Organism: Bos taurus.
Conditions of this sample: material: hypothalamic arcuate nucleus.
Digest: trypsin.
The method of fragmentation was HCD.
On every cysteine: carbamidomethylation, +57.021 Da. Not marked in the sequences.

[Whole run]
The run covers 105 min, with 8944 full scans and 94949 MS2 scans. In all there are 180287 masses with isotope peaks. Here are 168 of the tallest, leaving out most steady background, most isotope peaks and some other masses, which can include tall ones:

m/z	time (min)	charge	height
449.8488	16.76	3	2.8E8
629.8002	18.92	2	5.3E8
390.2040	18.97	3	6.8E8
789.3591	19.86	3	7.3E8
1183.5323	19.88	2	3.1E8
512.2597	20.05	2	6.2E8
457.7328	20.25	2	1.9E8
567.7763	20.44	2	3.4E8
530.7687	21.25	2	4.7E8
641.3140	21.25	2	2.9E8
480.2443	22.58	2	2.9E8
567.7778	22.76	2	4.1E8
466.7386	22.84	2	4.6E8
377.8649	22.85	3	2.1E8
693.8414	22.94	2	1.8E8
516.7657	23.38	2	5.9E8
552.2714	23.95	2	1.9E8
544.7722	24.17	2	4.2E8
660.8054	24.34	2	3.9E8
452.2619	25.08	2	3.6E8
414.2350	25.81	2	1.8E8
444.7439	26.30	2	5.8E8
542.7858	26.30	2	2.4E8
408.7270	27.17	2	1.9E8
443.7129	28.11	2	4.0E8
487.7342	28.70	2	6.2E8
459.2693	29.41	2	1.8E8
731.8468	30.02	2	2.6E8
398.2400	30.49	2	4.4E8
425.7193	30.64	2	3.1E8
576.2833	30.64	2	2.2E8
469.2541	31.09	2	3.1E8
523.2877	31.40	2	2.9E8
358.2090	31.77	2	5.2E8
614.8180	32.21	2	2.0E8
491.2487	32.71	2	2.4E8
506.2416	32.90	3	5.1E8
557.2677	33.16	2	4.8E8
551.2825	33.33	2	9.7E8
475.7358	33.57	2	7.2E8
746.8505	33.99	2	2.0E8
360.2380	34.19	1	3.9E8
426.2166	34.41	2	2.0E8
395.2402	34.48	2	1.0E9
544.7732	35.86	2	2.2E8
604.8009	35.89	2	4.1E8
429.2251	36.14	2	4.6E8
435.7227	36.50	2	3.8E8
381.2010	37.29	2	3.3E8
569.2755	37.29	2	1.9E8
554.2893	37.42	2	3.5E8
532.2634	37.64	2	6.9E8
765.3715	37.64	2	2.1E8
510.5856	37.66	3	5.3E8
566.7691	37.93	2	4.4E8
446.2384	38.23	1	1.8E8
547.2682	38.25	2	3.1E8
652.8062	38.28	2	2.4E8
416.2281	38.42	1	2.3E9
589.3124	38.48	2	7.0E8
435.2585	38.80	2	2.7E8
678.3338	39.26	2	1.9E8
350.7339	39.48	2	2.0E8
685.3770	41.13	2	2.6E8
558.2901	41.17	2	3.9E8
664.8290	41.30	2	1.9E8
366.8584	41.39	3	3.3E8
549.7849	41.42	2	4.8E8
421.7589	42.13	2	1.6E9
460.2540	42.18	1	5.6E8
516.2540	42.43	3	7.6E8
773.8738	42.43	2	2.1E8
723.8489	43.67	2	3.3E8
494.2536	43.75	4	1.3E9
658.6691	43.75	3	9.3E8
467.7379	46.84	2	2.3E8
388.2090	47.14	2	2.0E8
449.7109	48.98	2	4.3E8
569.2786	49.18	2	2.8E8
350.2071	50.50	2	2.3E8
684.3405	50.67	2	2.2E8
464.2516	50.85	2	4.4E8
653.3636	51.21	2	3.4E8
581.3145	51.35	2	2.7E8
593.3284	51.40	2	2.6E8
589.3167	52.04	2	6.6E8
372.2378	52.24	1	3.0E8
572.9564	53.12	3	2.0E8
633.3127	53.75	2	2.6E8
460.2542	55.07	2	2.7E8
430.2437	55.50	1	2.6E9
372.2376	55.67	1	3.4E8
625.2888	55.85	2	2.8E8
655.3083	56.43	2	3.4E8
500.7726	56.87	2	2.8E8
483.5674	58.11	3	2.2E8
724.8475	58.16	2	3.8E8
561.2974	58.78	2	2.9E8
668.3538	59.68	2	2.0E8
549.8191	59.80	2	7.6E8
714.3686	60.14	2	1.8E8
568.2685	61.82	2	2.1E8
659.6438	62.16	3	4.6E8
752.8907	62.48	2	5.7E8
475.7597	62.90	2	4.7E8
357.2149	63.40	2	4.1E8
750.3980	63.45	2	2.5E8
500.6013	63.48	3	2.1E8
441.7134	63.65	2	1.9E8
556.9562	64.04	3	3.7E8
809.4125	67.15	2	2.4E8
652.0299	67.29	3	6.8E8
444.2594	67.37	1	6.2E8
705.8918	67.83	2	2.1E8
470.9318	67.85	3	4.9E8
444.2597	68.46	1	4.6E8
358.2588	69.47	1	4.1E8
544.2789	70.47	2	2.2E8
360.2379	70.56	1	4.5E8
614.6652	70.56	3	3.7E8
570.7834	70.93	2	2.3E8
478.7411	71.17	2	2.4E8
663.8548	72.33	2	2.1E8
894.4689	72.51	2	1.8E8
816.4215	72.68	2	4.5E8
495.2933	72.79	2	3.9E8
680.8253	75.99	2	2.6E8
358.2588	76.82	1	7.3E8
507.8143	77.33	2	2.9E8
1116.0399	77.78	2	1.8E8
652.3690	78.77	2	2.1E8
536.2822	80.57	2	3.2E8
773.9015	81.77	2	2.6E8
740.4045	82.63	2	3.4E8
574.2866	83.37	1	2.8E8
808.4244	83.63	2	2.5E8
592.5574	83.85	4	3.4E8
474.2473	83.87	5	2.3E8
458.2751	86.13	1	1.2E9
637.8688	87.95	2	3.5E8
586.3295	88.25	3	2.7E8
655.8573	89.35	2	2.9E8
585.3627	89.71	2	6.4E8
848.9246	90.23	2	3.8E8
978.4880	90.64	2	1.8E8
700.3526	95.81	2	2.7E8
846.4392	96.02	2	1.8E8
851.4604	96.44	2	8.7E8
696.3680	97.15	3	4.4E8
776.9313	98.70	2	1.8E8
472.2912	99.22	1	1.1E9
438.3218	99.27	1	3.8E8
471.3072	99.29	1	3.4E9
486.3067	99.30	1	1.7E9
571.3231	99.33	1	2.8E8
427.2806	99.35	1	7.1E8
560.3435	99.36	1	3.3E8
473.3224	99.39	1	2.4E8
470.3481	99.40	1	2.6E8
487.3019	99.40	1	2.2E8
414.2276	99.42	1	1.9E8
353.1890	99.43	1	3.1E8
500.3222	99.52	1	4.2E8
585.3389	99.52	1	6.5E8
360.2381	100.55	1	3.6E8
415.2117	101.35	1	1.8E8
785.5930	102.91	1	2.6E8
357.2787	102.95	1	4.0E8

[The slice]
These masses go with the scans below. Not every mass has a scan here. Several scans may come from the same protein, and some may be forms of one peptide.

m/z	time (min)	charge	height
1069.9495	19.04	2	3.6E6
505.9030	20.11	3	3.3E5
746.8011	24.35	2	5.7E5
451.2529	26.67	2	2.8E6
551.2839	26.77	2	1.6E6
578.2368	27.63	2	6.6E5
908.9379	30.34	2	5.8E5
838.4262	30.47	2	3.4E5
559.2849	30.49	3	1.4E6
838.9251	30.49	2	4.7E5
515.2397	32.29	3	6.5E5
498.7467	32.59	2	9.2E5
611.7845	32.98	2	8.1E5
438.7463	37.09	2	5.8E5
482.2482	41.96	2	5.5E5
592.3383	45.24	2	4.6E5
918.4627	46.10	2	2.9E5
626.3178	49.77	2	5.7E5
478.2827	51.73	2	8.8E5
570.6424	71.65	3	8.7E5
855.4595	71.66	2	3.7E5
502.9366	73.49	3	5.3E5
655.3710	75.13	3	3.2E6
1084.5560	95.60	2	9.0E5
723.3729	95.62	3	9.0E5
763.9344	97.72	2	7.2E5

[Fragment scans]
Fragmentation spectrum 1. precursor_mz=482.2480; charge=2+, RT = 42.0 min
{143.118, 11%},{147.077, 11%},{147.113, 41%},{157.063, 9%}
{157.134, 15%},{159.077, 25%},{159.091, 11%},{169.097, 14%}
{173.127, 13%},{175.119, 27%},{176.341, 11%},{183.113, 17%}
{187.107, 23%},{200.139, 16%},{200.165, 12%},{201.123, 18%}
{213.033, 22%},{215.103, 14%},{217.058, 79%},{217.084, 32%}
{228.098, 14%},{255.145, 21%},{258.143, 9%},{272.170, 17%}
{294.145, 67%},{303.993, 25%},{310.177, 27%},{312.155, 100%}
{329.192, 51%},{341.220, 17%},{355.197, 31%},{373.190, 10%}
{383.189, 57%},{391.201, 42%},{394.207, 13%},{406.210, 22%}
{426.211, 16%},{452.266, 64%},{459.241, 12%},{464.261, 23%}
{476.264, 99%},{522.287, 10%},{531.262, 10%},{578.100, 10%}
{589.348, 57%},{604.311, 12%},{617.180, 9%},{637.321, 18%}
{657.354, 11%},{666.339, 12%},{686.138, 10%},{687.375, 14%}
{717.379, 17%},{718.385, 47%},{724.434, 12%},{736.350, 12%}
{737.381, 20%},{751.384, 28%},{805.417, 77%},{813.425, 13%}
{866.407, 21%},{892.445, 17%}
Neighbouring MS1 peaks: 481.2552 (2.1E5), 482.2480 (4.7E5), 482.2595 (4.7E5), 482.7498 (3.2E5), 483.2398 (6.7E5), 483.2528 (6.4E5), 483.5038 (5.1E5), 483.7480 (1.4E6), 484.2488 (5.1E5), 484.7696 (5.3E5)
Matches:
1) ASSELFGPR (confident)
Labelled peaks:
159.077  b2
175.119  y1
228.098  b3-H2O
255.145  y2-NH3
272.170  y2
329.192  y3
394.207  y7-H2O²⁺
459.241  y4-NH3
476.264  y4
589.348  y5
718.385  y6
805.417  y7
892.445  y8

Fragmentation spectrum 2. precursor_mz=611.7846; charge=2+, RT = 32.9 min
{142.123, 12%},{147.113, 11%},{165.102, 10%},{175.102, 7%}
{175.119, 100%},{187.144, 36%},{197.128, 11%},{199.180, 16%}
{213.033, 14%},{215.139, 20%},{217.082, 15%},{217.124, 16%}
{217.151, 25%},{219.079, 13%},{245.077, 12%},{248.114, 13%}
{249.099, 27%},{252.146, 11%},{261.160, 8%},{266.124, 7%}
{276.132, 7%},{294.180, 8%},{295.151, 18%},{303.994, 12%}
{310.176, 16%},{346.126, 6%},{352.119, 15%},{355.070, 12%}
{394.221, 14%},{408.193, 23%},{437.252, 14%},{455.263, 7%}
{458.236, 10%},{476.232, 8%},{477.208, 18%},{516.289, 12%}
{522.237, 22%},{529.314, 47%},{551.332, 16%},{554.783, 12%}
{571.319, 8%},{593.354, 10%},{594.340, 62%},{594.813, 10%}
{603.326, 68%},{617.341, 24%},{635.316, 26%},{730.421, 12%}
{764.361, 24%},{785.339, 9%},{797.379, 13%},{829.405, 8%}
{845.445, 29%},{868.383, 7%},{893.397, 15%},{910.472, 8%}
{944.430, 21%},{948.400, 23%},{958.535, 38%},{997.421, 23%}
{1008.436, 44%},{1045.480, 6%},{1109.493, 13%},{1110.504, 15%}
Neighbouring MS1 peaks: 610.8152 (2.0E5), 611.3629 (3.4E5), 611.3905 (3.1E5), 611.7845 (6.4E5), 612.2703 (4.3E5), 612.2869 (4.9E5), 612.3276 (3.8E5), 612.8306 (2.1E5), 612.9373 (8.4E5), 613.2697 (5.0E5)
Matches:
1) LTDEEIEM[Oxidation]AR (confident)
Labelled peaks:
175.119  y1
187.144  a2
197.128  b2-H2O
215.139  b2
346.126  int TDE
458.236  y4-CH4SO
522.237  y4
571.319  y5-CH4SO
635.316  y5
764.361  y6
829.405  y7-CH4SO
893.397  y7
944.430  y8-CH4SO
1008.436  y8
1045.480  y9-CH4SO
1109.493  y9
1110.504  y9 iso1
Probable second peptide in the scan: QHLDITGGQVR, 2+, precursor 612.33. Ions: b2 266.124, y5 516.289, y6 617.341, y7 730.421, y8 845.445, y9 958.535

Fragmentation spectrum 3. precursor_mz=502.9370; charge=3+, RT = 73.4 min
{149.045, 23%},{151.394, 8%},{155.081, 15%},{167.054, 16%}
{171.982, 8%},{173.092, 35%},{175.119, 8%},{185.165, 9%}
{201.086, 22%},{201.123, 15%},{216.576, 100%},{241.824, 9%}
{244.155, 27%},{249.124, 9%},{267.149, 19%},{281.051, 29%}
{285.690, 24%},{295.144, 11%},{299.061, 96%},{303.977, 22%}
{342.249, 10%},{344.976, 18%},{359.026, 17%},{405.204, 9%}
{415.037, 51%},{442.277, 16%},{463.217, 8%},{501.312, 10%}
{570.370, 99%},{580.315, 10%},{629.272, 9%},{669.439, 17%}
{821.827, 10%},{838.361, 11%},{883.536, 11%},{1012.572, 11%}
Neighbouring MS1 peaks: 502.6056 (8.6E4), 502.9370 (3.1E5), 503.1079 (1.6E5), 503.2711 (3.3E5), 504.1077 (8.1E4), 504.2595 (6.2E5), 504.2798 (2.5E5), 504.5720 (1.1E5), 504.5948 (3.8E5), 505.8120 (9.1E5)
Matches:
1) AEFFEDVVPAVRK (fairly confident)
Labelled peaks:
173.092  a2
201.086  b2
285.690  y5²⁺
442.277  y8²⁺
570.370  y5
669.439  y6
838.361  b7
883.536  y8
1012.572  y9

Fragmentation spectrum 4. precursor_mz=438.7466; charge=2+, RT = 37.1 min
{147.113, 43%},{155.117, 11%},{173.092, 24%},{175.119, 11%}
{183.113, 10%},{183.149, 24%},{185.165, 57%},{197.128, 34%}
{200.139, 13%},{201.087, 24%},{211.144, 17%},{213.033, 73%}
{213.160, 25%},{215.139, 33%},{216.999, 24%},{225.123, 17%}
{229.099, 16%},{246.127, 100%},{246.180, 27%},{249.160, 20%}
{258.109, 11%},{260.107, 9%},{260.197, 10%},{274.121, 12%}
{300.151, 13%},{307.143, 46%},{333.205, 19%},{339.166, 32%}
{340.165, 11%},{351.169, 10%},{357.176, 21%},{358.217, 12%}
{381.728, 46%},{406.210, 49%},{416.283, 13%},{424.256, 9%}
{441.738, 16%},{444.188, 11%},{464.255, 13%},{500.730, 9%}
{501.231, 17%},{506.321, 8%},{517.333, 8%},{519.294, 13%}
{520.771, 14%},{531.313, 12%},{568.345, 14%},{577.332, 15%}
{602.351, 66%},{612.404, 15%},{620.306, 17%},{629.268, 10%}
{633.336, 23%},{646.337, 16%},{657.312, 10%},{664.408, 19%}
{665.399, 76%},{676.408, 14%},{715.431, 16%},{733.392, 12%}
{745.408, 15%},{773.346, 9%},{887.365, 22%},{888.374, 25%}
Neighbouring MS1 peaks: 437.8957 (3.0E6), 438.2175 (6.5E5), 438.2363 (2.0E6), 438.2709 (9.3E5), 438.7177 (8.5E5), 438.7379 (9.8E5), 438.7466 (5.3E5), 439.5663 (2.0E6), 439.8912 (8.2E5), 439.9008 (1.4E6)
Matches:
1) AEVLLGM[Oxidation]K (fairly confident)
Labelled peaks:
147.113  y1
173.092  a2
201.087  b2
300.151  b3
351.169  y3
464.255  y4
577.332  y5
612.404  y6-CH4SO
676.408  y6

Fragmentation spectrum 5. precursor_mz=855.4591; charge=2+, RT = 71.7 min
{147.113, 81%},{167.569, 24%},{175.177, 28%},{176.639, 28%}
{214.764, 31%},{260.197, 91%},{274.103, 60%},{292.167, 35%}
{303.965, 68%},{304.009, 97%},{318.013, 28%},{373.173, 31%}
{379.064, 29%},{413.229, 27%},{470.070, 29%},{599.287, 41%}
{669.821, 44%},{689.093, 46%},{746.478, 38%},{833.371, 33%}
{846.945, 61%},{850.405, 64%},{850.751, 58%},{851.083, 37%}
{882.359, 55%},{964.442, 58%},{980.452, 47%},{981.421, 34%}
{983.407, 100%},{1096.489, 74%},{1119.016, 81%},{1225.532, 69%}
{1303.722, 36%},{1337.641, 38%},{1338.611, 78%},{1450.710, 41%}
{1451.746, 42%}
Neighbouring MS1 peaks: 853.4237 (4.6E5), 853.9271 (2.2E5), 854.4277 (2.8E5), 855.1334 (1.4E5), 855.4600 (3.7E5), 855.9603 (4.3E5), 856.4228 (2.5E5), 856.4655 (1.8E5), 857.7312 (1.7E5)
Matches:
1) KYDNETVNPYLIIK (confident)
Labelled peaks:
147.113  y1
260.197  y2
292.167  b2
746.478  y6
833.371  b7-NH3
846.945  precursor-NH3²⁺
850.405  b7
964.442  b8
1303.722  y11
1337.641  b11
1450.710  b12

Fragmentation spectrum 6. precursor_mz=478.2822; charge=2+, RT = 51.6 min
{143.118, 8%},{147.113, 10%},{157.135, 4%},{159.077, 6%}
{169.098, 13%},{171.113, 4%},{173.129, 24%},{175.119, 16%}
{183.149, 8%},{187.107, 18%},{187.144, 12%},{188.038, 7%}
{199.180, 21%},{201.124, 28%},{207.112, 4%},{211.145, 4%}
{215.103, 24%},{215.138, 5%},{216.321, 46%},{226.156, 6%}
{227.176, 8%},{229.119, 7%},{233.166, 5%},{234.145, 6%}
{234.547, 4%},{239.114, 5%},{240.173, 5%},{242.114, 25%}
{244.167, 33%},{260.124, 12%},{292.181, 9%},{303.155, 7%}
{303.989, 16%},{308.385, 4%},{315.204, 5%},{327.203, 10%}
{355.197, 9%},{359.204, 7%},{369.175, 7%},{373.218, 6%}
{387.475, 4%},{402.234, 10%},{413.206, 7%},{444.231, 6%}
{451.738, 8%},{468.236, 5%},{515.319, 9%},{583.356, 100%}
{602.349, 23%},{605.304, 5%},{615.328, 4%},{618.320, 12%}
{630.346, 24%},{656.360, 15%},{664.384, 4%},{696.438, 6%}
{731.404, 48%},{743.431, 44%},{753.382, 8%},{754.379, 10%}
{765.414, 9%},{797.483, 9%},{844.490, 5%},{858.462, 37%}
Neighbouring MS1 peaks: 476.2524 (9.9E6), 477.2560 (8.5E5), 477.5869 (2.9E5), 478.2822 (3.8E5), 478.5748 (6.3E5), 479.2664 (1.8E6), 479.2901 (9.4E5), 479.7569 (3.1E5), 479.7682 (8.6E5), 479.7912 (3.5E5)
Matches:
1) SATLPLPTR (confident)
Labelled peaks:
159.077  b2
175.119  y1
242.114  b3-H2O
260.124  b3
292.181  y5²⁺
355.197  b4-H2O
373.218  y3
696.438  y6
797.483  y7
Probable second peptide in the scan: VDLDISAPK, 2+, precursor 479.27. Ions: y1 147.113, b2 215.103, y2 244.167, y3 315.204, y4 402.234, y5 515.319, y6 630.346, y7 743.431

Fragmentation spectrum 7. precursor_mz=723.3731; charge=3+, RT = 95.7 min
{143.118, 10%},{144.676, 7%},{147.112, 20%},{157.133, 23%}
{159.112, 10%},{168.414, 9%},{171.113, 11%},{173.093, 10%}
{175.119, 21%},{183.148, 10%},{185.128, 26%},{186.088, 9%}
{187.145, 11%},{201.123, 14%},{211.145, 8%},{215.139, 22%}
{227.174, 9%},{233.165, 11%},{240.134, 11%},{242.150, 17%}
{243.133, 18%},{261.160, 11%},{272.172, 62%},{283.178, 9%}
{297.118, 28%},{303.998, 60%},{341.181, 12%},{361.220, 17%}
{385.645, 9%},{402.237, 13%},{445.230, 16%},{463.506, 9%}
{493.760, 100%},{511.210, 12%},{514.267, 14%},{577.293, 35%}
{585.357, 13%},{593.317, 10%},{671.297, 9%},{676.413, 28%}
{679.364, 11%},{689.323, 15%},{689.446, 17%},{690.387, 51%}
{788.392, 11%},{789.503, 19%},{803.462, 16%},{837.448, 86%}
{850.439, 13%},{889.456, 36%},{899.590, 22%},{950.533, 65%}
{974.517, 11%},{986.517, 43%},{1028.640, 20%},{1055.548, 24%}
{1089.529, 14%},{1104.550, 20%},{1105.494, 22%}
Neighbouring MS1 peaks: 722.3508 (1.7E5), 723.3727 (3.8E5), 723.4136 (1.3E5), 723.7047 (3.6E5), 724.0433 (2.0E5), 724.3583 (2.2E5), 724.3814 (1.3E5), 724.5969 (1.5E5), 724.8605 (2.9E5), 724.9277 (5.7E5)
Matches:
1) IASSIGCSTNNILFLTDVSR (fairly confident)
Labelled peaks:
157.133  a2
175.119  y1
185.128  b2
341.181  b4-H2O
361.220  y3
577.293  y5
689.323  b7
690.387  y6
837.448  y7
950.533  y8
1105.494  b11

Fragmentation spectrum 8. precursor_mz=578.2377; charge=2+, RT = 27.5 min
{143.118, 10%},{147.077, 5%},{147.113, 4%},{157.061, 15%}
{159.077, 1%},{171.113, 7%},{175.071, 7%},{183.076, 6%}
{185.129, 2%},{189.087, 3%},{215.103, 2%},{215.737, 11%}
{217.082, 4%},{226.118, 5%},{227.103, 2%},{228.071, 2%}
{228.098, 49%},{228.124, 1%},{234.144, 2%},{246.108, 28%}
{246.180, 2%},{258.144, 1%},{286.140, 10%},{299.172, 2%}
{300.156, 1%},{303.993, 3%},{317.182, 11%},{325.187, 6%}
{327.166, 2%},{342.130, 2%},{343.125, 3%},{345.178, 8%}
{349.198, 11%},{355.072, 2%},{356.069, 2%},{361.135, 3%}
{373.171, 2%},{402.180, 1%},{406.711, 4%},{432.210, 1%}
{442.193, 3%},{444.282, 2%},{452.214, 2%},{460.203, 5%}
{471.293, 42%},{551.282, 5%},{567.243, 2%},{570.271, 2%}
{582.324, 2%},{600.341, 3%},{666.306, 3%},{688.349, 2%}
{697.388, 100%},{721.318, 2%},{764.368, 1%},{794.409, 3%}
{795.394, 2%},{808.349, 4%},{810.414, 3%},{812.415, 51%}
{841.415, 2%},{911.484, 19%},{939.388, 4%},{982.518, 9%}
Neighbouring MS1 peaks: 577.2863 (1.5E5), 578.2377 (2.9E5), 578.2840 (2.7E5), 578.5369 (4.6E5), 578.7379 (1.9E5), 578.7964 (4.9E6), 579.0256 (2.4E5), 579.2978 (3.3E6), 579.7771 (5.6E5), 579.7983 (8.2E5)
Matches:
1) SEMSCIDGEK (fairly confident)
Labelled peaks:
147.113  y1
189.087  a2
217.082  b2
258.144  y2-H2O
721.318  y6
808.349  y7
939.388  y8
Probable second peptide in the scan: SSAVDPEPQVK, 2+, precursor 578.80. Ions: b2 175.071, b3 246.108, y2 246.180, b4 345.178, b5 460.203, y4 471.293, y6 697.388, y7 812.415, y8 911.484, y9 982.518

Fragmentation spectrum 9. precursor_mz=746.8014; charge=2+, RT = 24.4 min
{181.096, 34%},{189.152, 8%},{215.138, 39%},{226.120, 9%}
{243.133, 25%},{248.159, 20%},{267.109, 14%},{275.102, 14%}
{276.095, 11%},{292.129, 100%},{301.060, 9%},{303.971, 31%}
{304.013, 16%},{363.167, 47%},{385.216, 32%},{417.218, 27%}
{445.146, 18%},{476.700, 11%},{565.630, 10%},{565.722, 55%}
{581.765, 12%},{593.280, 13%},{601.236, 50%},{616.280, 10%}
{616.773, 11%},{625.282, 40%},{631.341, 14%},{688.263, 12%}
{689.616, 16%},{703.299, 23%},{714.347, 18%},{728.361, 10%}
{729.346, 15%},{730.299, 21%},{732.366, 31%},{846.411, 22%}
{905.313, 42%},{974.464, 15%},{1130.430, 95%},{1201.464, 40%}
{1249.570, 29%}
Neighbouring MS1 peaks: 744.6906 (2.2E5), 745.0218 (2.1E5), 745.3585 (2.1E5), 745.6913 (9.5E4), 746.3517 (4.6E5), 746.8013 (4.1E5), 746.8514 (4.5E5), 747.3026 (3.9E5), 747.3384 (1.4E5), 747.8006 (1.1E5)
Matches:
1) YQAM[Oxidation]ACYDQNGR (tentative)
Labelled peaks:
275.102  b2-NH3
292.129  b2
363.167  b3
565.722  y9²⁺
601.236  y10²⁺
1130.430  y9
1201.464  y10

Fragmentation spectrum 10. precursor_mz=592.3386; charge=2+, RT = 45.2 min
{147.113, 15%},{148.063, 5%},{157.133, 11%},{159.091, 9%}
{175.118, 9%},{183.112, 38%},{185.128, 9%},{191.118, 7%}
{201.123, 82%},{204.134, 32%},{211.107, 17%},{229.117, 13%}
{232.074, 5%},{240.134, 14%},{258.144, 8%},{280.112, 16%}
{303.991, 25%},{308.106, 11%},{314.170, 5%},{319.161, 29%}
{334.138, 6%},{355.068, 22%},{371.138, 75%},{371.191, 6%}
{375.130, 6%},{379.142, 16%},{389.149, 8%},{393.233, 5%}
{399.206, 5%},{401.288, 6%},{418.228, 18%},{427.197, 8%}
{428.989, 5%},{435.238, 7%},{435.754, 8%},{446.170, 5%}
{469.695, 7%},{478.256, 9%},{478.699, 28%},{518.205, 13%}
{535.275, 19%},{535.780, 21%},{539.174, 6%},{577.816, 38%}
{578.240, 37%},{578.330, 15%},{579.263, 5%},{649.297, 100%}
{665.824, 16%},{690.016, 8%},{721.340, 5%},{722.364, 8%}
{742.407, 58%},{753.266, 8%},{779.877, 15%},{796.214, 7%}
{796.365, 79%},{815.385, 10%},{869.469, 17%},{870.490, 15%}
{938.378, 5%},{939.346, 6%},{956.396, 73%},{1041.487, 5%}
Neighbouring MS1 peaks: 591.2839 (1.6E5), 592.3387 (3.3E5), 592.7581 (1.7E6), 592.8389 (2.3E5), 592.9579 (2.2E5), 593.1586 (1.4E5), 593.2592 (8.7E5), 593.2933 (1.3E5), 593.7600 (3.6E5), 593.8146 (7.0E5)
Matches:
1) LAEKPEDLIR (fairly confident)
Labelled peaks:
157.133  a2
175.118  y1
185.128  b2
314.170  b3
401.288  y3
435.754  y7²⁺
742.407  y6

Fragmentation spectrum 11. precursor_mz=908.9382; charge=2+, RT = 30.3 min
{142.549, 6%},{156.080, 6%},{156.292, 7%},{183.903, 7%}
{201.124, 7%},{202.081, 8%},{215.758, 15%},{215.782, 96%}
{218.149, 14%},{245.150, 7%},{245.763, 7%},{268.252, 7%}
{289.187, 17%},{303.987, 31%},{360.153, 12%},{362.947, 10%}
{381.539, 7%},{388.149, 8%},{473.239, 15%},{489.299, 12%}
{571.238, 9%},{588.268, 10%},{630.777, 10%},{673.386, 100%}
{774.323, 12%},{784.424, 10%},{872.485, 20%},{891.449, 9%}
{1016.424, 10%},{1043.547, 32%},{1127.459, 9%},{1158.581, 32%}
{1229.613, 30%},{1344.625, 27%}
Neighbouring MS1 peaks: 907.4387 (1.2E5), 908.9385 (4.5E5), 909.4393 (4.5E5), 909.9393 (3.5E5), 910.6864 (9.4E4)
Matches:
1) LSSNADAN[Deamidated]GNAQPSSLAAK (confident)
Labelled peaks:
201.124  b2
202.081  int SN
218.149  y2
289.187  y3
360.153  int SSNA
388.149  int SNAD
473.239  b5
489.299  y5
571.238  b6-NH3
588.268  b6
673.386  y7
774.323  b8
784.424  y8-NH3
872.485  y9
1016.424  b11
1043.547  y11
1127.459  b12-NH3
1158.581  y12
1229.613  y13
1344.625  y14

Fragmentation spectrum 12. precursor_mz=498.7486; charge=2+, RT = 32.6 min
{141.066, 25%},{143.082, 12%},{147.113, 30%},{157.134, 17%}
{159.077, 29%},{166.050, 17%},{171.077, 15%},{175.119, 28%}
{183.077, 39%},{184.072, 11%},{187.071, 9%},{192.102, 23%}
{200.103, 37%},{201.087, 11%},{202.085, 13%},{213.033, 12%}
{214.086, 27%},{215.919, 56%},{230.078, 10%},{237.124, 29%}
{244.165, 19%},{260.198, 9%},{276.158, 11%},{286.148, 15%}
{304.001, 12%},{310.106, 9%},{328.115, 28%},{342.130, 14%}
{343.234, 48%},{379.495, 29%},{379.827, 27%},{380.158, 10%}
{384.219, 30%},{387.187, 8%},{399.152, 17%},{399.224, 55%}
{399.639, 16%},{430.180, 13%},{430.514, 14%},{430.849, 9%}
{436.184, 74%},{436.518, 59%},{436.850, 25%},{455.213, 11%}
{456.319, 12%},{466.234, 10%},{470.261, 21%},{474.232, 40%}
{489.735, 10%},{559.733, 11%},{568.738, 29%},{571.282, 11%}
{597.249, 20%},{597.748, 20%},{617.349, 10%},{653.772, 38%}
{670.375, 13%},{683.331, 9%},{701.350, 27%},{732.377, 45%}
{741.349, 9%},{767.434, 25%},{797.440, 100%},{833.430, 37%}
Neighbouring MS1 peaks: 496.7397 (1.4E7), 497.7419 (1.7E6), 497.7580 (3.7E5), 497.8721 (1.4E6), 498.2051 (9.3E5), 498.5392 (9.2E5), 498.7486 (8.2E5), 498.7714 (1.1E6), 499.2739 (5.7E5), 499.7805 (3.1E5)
Matches:
1) YTDLVEEK (fairly confident)
Labelled peaks:
147.113  y1
237.124  a2
276.158  y2
387.187  y3-H2O
617.349  y5
732.377  y6
833.430  y7

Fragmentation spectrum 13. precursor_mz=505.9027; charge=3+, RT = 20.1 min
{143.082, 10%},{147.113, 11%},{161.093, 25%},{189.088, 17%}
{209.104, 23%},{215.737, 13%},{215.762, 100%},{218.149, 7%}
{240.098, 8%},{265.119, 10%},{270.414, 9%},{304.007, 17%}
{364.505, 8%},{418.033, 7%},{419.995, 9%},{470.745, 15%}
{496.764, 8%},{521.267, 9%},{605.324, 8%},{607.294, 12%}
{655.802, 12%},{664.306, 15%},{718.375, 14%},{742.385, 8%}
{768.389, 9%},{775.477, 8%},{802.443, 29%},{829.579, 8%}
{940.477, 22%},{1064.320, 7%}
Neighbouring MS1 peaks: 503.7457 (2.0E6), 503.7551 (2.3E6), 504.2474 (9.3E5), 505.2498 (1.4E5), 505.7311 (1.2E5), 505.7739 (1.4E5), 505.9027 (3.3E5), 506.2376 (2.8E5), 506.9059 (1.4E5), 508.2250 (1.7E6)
Matches:
1) TSNGDTPTHEDLTK (confident)
Labelled peaks:
147.113  y1
161.093  a2
189.088  b2
470.745  y8²⁺
521.267  y9²⁺
605.324  y5
607.294  y11²⁺
655.802  y12-NH3²⁺
664.306  y12²⁺
742.385  y6
940.477  y8

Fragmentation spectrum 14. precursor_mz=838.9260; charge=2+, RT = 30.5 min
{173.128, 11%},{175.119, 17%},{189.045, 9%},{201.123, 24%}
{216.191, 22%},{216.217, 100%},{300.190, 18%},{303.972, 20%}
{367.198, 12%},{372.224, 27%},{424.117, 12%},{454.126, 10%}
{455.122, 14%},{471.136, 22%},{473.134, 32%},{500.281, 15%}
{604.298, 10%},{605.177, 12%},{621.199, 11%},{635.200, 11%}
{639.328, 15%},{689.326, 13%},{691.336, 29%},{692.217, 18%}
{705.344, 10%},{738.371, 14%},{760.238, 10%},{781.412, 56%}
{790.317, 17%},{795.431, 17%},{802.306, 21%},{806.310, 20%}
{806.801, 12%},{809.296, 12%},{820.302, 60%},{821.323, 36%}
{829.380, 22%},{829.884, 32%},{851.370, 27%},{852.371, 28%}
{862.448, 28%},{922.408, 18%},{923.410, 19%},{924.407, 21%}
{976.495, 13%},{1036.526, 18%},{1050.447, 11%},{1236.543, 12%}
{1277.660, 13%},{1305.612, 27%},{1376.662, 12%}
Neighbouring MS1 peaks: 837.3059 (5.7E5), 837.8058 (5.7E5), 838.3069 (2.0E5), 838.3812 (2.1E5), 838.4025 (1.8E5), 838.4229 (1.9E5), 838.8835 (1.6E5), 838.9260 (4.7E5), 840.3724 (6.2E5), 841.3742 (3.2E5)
Matches:
1) SLVAEAENPQHQPQK isolated at M+1 (confident)
Labelled peaks:
173.128  a2
201.123  b2
300.190  b3
372.224  y3
500.281  b5
738.371  y13²⁺
862.448  y7
976.495  y8
1305.612  y11
1376.662  y12

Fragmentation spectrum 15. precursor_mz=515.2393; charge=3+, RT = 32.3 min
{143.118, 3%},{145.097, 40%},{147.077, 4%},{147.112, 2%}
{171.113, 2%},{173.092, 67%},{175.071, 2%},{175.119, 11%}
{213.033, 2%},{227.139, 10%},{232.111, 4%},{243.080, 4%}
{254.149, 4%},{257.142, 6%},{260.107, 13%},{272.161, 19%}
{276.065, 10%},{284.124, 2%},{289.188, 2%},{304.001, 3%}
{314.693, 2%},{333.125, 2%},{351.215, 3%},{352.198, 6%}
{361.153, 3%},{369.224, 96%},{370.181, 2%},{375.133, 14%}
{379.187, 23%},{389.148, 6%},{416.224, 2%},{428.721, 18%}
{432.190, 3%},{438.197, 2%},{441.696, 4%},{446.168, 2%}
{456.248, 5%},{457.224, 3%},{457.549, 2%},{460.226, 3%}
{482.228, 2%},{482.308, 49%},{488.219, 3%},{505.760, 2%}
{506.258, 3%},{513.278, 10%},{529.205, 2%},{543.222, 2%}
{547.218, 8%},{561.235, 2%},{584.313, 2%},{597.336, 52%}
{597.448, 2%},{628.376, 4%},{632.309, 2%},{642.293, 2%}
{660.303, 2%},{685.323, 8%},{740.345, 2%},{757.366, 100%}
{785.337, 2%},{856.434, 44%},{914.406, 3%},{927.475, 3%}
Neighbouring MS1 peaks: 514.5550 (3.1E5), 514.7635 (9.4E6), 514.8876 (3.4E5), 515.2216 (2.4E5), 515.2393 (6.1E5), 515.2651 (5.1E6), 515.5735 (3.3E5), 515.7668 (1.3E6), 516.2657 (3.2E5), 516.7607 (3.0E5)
Matches:
1) SSPERTDWEPPDK (fairly confident)
Labelled peaks:
147.077  a2
147.112  y1
175.071  b2
456.248  y4
685.323  y11²⁺
Probable second peptide in the scan: TAVCDIPPR, 2+, precursor 514.76. Ions: b2 173.092, y1 175.119, b3 272.161, y3 369.224, b4 432.190, y4 482.308, b5 547.218, y5 597.336, b6 660.303, y6 757.366, y7 856.434, y8 927.475

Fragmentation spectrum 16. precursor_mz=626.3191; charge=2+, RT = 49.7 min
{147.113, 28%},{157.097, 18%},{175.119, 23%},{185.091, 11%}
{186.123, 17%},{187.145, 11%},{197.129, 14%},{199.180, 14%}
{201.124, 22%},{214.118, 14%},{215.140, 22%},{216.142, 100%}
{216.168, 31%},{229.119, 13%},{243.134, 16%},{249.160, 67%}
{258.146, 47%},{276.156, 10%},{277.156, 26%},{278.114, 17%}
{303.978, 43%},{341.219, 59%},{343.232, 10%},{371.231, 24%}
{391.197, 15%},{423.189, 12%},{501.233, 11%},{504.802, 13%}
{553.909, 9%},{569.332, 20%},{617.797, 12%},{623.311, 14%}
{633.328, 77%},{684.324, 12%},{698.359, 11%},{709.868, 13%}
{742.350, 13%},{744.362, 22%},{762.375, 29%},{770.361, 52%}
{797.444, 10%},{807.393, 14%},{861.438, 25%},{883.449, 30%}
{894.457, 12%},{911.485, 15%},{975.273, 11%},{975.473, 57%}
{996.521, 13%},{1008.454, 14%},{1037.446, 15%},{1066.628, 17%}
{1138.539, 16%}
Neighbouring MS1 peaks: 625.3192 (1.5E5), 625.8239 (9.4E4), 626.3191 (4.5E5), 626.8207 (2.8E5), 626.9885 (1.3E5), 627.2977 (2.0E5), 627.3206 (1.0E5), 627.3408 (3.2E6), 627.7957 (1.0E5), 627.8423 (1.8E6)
Matches:
1) IYNVEPLM[Oxidation]EK (confident)
Labelled peaks:
147.113  y1
249.160  a2
258.146  y2-H2O
276.156  y2
277.156  b2
391.197  b3
423.189  y3
569.332  y5-CH4SO
617.797  precursor-NH3²⁺
633.328  y5
698.359  b6-H2O
744.362  y6-H2O
762.375  y6
797.444  y7-CH4SO
861.438  y7
911.485  y8-CH4SO
975.473  y8
1138.539  y9

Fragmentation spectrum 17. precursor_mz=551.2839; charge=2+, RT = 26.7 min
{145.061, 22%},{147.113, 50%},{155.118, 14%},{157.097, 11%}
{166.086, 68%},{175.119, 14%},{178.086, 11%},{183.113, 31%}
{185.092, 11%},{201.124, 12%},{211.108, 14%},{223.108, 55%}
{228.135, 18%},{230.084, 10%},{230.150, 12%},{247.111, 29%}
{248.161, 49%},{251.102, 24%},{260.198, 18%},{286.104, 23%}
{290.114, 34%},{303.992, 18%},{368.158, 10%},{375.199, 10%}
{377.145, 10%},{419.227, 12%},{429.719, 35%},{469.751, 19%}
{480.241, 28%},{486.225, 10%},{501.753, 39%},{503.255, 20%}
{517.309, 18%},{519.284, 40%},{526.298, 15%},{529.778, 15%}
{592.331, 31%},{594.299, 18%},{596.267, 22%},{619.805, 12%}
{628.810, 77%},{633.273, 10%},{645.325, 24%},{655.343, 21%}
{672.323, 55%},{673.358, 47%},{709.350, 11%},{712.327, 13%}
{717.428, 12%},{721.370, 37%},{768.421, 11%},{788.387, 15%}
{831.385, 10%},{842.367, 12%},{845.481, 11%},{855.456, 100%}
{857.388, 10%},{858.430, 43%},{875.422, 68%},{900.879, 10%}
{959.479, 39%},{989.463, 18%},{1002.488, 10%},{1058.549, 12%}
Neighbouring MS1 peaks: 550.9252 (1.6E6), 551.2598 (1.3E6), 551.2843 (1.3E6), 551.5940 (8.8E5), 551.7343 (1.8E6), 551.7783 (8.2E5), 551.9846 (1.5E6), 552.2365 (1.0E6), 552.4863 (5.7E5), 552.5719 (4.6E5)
Matches:
1) VM[Oxidation]SIEHEIK (confident)
Labelled peaks:
147.113  y1
183.113  b2-CH4SO
247.111  b2
260.198  y2
419.227  y7-H2O²⁺
469.751  y8-CH4SO²⁺
501.753  y8²⁺
519.284  precursor-CH4SO²⁺
526.298  y4
655.343  y5
768.421  y6
842.367  b7
855.456  y7
1002.488  y8

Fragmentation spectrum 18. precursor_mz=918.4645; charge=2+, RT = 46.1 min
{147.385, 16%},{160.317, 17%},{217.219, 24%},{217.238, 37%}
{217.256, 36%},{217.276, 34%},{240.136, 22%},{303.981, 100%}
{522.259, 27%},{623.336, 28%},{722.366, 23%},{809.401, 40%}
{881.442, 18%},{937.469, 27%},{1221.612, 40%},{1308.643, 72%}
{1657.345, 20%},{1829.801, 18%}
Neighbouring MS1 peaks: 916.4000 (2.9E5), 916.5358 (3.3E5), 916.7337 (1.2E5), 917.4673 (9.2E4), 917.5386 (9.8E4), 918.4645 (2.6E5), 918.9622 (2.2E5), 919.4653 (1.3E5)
Matches:
1) ISQAQSGNIQSTVM[Oxidation]LDK (fairly confident)
Labelled peaks:
522.259  y4
722.366  y6
809.401  y7
881.442  b9-H2O
937.469  y8
1221.612  y11
1308.643  y12

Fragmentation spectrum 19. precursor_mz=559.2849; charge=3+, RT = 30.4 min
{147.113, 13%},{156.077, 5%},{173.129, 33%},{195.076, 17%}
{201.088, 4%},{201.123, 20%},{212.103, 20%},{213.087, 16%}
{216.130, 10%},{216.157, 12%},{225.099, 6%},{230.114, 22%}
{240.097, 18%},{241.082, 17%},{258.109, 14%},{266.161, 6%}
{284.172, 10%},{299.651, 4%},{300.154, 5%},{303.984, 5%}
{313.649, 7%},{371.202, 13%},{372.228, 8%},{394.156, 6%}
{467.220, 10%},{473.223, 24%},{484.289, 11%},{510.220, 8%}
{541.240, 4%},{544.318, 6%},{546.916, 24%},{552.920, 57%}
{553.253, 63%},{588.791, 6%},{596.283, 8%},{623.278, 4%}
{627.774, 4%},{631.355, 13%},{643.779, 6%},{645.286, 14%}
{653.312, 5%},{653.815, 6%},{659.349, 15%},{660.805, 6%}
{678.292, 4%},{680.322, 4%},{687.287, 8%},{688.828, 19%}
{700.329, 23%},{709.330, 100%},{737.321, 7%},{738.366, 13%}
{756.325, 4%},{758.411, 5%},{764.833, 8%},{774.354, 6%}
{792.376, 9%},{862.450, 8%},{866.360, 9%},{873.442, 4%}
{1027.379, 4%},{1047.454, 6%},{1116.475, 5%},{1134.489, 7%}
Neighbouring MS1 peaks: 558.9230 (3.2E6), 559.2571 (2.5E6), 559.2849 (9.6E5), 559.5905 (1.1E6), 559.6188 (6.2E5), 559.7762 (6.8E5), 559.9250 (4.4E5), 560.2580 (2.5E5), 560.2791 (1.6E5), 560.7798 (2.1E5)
Matches:
1) SLVAEAENPQHQPQK (confident)
Labelled peaks:
147.113  y1
173.129  a2
201.123  b2
372.228  y3
588.791  b11²⁺
653.312  y11²⁺
653.815  y11²⁺ iso1
680.322  y12-NH3²⁺
688.828  y12²⁺
738.366  y13²⁺
862.450  y7
Probable second peptide in the scan: SGTDVDAANLR, 2+, precursor 559.78. Ions: y5 544.318, y6 659.349, y7 758.411, y8 873.442

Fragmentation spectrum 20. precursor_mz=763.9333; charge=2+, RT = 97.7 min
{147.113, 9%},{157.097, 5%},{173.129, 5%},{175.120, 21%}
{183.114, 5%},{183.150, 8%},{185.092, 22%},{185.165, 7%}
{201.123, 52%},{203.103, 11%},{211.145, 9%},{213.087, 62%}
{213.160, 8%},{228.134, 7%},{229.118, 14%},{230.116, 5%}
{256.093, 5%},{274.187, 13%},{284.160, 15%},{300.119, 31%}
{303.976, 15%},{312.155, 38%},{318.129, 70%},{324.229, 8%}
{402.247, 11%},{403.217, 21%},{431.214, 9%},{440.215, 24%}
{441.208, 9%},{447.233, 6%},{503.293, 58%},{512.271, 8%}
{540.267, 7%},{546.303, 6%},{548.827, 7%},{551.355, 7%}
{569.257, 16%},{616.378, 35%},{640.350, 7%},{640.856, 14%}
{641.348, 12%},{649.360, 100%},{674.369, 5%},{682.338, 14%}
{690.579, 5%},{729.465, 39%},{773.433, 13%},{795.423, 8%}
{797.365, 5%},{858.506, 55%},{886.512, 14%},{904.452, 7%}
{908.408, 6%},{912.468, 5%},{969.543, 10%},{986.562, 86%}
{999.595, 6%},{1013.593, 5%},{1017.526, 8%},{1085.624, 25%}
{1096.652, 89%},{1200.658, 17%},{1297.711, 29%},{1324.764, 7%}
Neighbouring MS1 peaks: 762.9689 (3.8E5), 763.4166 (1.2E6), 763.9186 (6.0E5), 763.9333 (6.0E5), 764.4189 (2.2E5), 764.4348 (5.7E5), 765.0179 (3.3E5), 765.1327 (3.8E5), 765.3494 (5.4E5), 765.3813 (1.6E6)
Matches:
1) TTDIPIIVQVWNK (confident)
Labelled peaks:
147.113  y1
185.092  b2-H2O
203.103  b2
300.119  b3-H2O
318.129  b3
324.229  int IPI
403.217  a4
431.214  b4
447.233  y3
546.303  y4
548.827  y9²⁺
551.355  int PIIVQ
641.348  b6
674.369  y5
773.433  y6
886.512  y7
999.595  y8
1096.652  y9
1324.764  y11

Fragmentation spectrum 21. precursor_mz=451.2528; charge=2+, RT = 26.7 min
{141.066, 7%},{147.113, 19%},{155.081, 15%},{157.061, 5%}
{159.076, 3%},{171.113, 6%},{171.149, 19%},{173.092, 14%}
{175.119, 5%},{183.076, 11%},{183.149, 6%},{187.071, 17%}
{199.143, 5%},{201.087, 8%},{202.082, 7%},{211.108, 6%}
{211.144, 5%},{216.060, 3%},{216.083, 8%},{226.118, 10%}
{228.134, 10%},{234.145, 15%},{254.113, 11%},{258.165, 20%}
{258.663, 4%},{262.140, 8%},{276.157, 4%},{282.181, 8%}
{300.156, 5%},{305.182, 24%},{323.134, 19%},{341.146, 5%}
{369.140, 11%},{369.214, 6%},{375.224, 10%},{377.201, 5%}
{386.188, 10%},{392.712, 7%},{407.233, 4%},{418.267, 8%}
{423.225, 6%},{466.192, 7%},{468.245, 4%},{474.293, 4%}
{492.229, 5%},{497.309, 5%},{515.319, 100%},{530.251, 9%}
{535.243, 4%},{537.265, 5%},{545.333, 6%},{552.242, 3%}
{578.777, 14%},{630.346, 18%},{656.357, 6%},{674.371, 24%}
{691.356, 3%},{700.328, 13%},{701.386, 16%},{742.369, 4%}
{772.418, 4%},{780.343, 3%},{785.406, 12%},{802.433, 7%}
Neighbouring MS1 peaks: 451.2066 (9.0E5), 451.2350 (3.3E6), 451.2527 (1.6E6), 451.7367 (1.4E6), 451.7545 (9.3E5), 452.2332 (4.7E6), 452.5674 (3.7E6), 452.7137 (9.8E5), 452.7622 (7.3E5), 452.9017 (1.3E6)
Matches:
1) VQEAVLDK (confident)
Labelled peaks:
147.113  y1
211.108  b2-NH3
228.134  b2
262.140  y2
375.224  y3
392.712  y7-H2O²⁺
474.293  y4
545.333  y5
656.357  y6-H2O
674.371  y6
785.406  y7-NH3
802.433  y7
Probable second peptide in the scan: EAADPLASK, 2+, precursor 451.24. Ions: b2 201.087, y2 234.145, y3 305.182, y4 418.267, y5 515.319, y6 630.346, y7 701.386, y8 772.418

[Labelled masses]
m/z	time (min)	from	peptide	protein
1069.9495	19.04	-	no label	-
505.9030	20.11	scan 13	TSNGDTPTHEDLTK	EPB41
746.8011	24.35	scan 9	YQAM[Oxidation]ACYDQNGR (uncertain)	THSD7A, if the peptide is right
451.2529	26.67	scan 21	VQEAVLDK	GOLPH3
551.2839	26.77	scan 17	VM[Oxidation]SIEHEIK	STAT1
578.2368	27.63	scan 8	SEMSCIDGEK	SORBS1
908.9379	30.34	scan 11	LSSNADAN[Deamidated]GNAQPSSLAAK	SORBS1
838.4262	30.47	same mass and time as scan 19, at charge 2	SLVAEAENPQHQPQK	EPB41
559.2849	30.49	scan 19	SLVAEAENPQHQPQK	EPB41
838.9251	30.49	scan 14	SLVAEAENPQHQPQK isolated at M+1	EPB41
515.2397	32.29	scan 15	SSPERTDWEPPDK	SORBS1
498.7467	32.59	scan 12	YTDLVEEK	CAPN6
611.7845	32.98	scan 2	LTDEEIEM[Oxidation]AR	PMPCA
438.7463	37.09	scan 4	AEVLLGM[Oxidation]K	THSD7A
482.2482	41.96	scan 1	ASSELFGPR	a variant or close relative of CUL9
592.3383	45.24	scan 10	LAEKPEDLIR	EPB41
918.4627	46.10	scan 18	ISQAQSGNIQSTVM[Oxidation]LDK	STAT1
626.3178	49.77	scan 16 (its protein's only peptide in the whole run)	IYNVEPLM[Oxidation]EK	WDR45 (rests on one peptide)
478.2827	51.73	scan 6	SATLPLPTR	SORBS1
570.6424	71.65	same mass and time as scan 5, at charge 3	KYDNETVNPYLIIK	CAPN6
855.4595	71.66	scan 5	KYDNETVNPYLIIK	CAPN6
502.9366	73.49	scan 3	AEFFEDVVPAVRK	ENOPH1
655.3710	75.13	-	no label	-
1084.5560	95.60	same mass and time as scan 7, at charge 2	IASSIGCSTNNILFLTDVSR	ENOPH1
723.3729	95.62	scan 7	IASSIGCSTNNILFLTDVSR	ENOPH1
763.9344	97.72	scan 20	TTDIPIIVQVWNK	CAPN6

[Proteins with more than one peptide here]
- Scans 3 and 7: 2 peptides of Enolase-phosphatase E1 (ENOPH1, Q0VD27). These scans cover residues 129-141 and 196-215 of its 261 residues.
- Scans 5, 12 and 20: 3 peptides of Calpain-6 (CAPN6, E1BJ18). These scans cover residues 204-211, 531-544 and 573-585 of its 641 residues.
- Scans 6, 8, 11 and 15: 4 peptides of Sorbin and SH3 domain containing 1 (SORBS1, A0A3Q1LRD5). These scans cover residues 74-92, 272-281, 286-294 and 300-312 of its 1613 residues.
- Scans 10, 13, 14 and 19: 3 peptides of Protein 4.1 (EPB41, A0AAF6YQG5). These scans cover residues 6-20, 56-69 and 632-641 of its 860 residues.
- Scans 17 and 18: 2 peptides of Signal transducer and activator of transcription (STAT1, A0A3Q1ME65). These scans cover residues 190-206 and 221-229 of its 817 residues.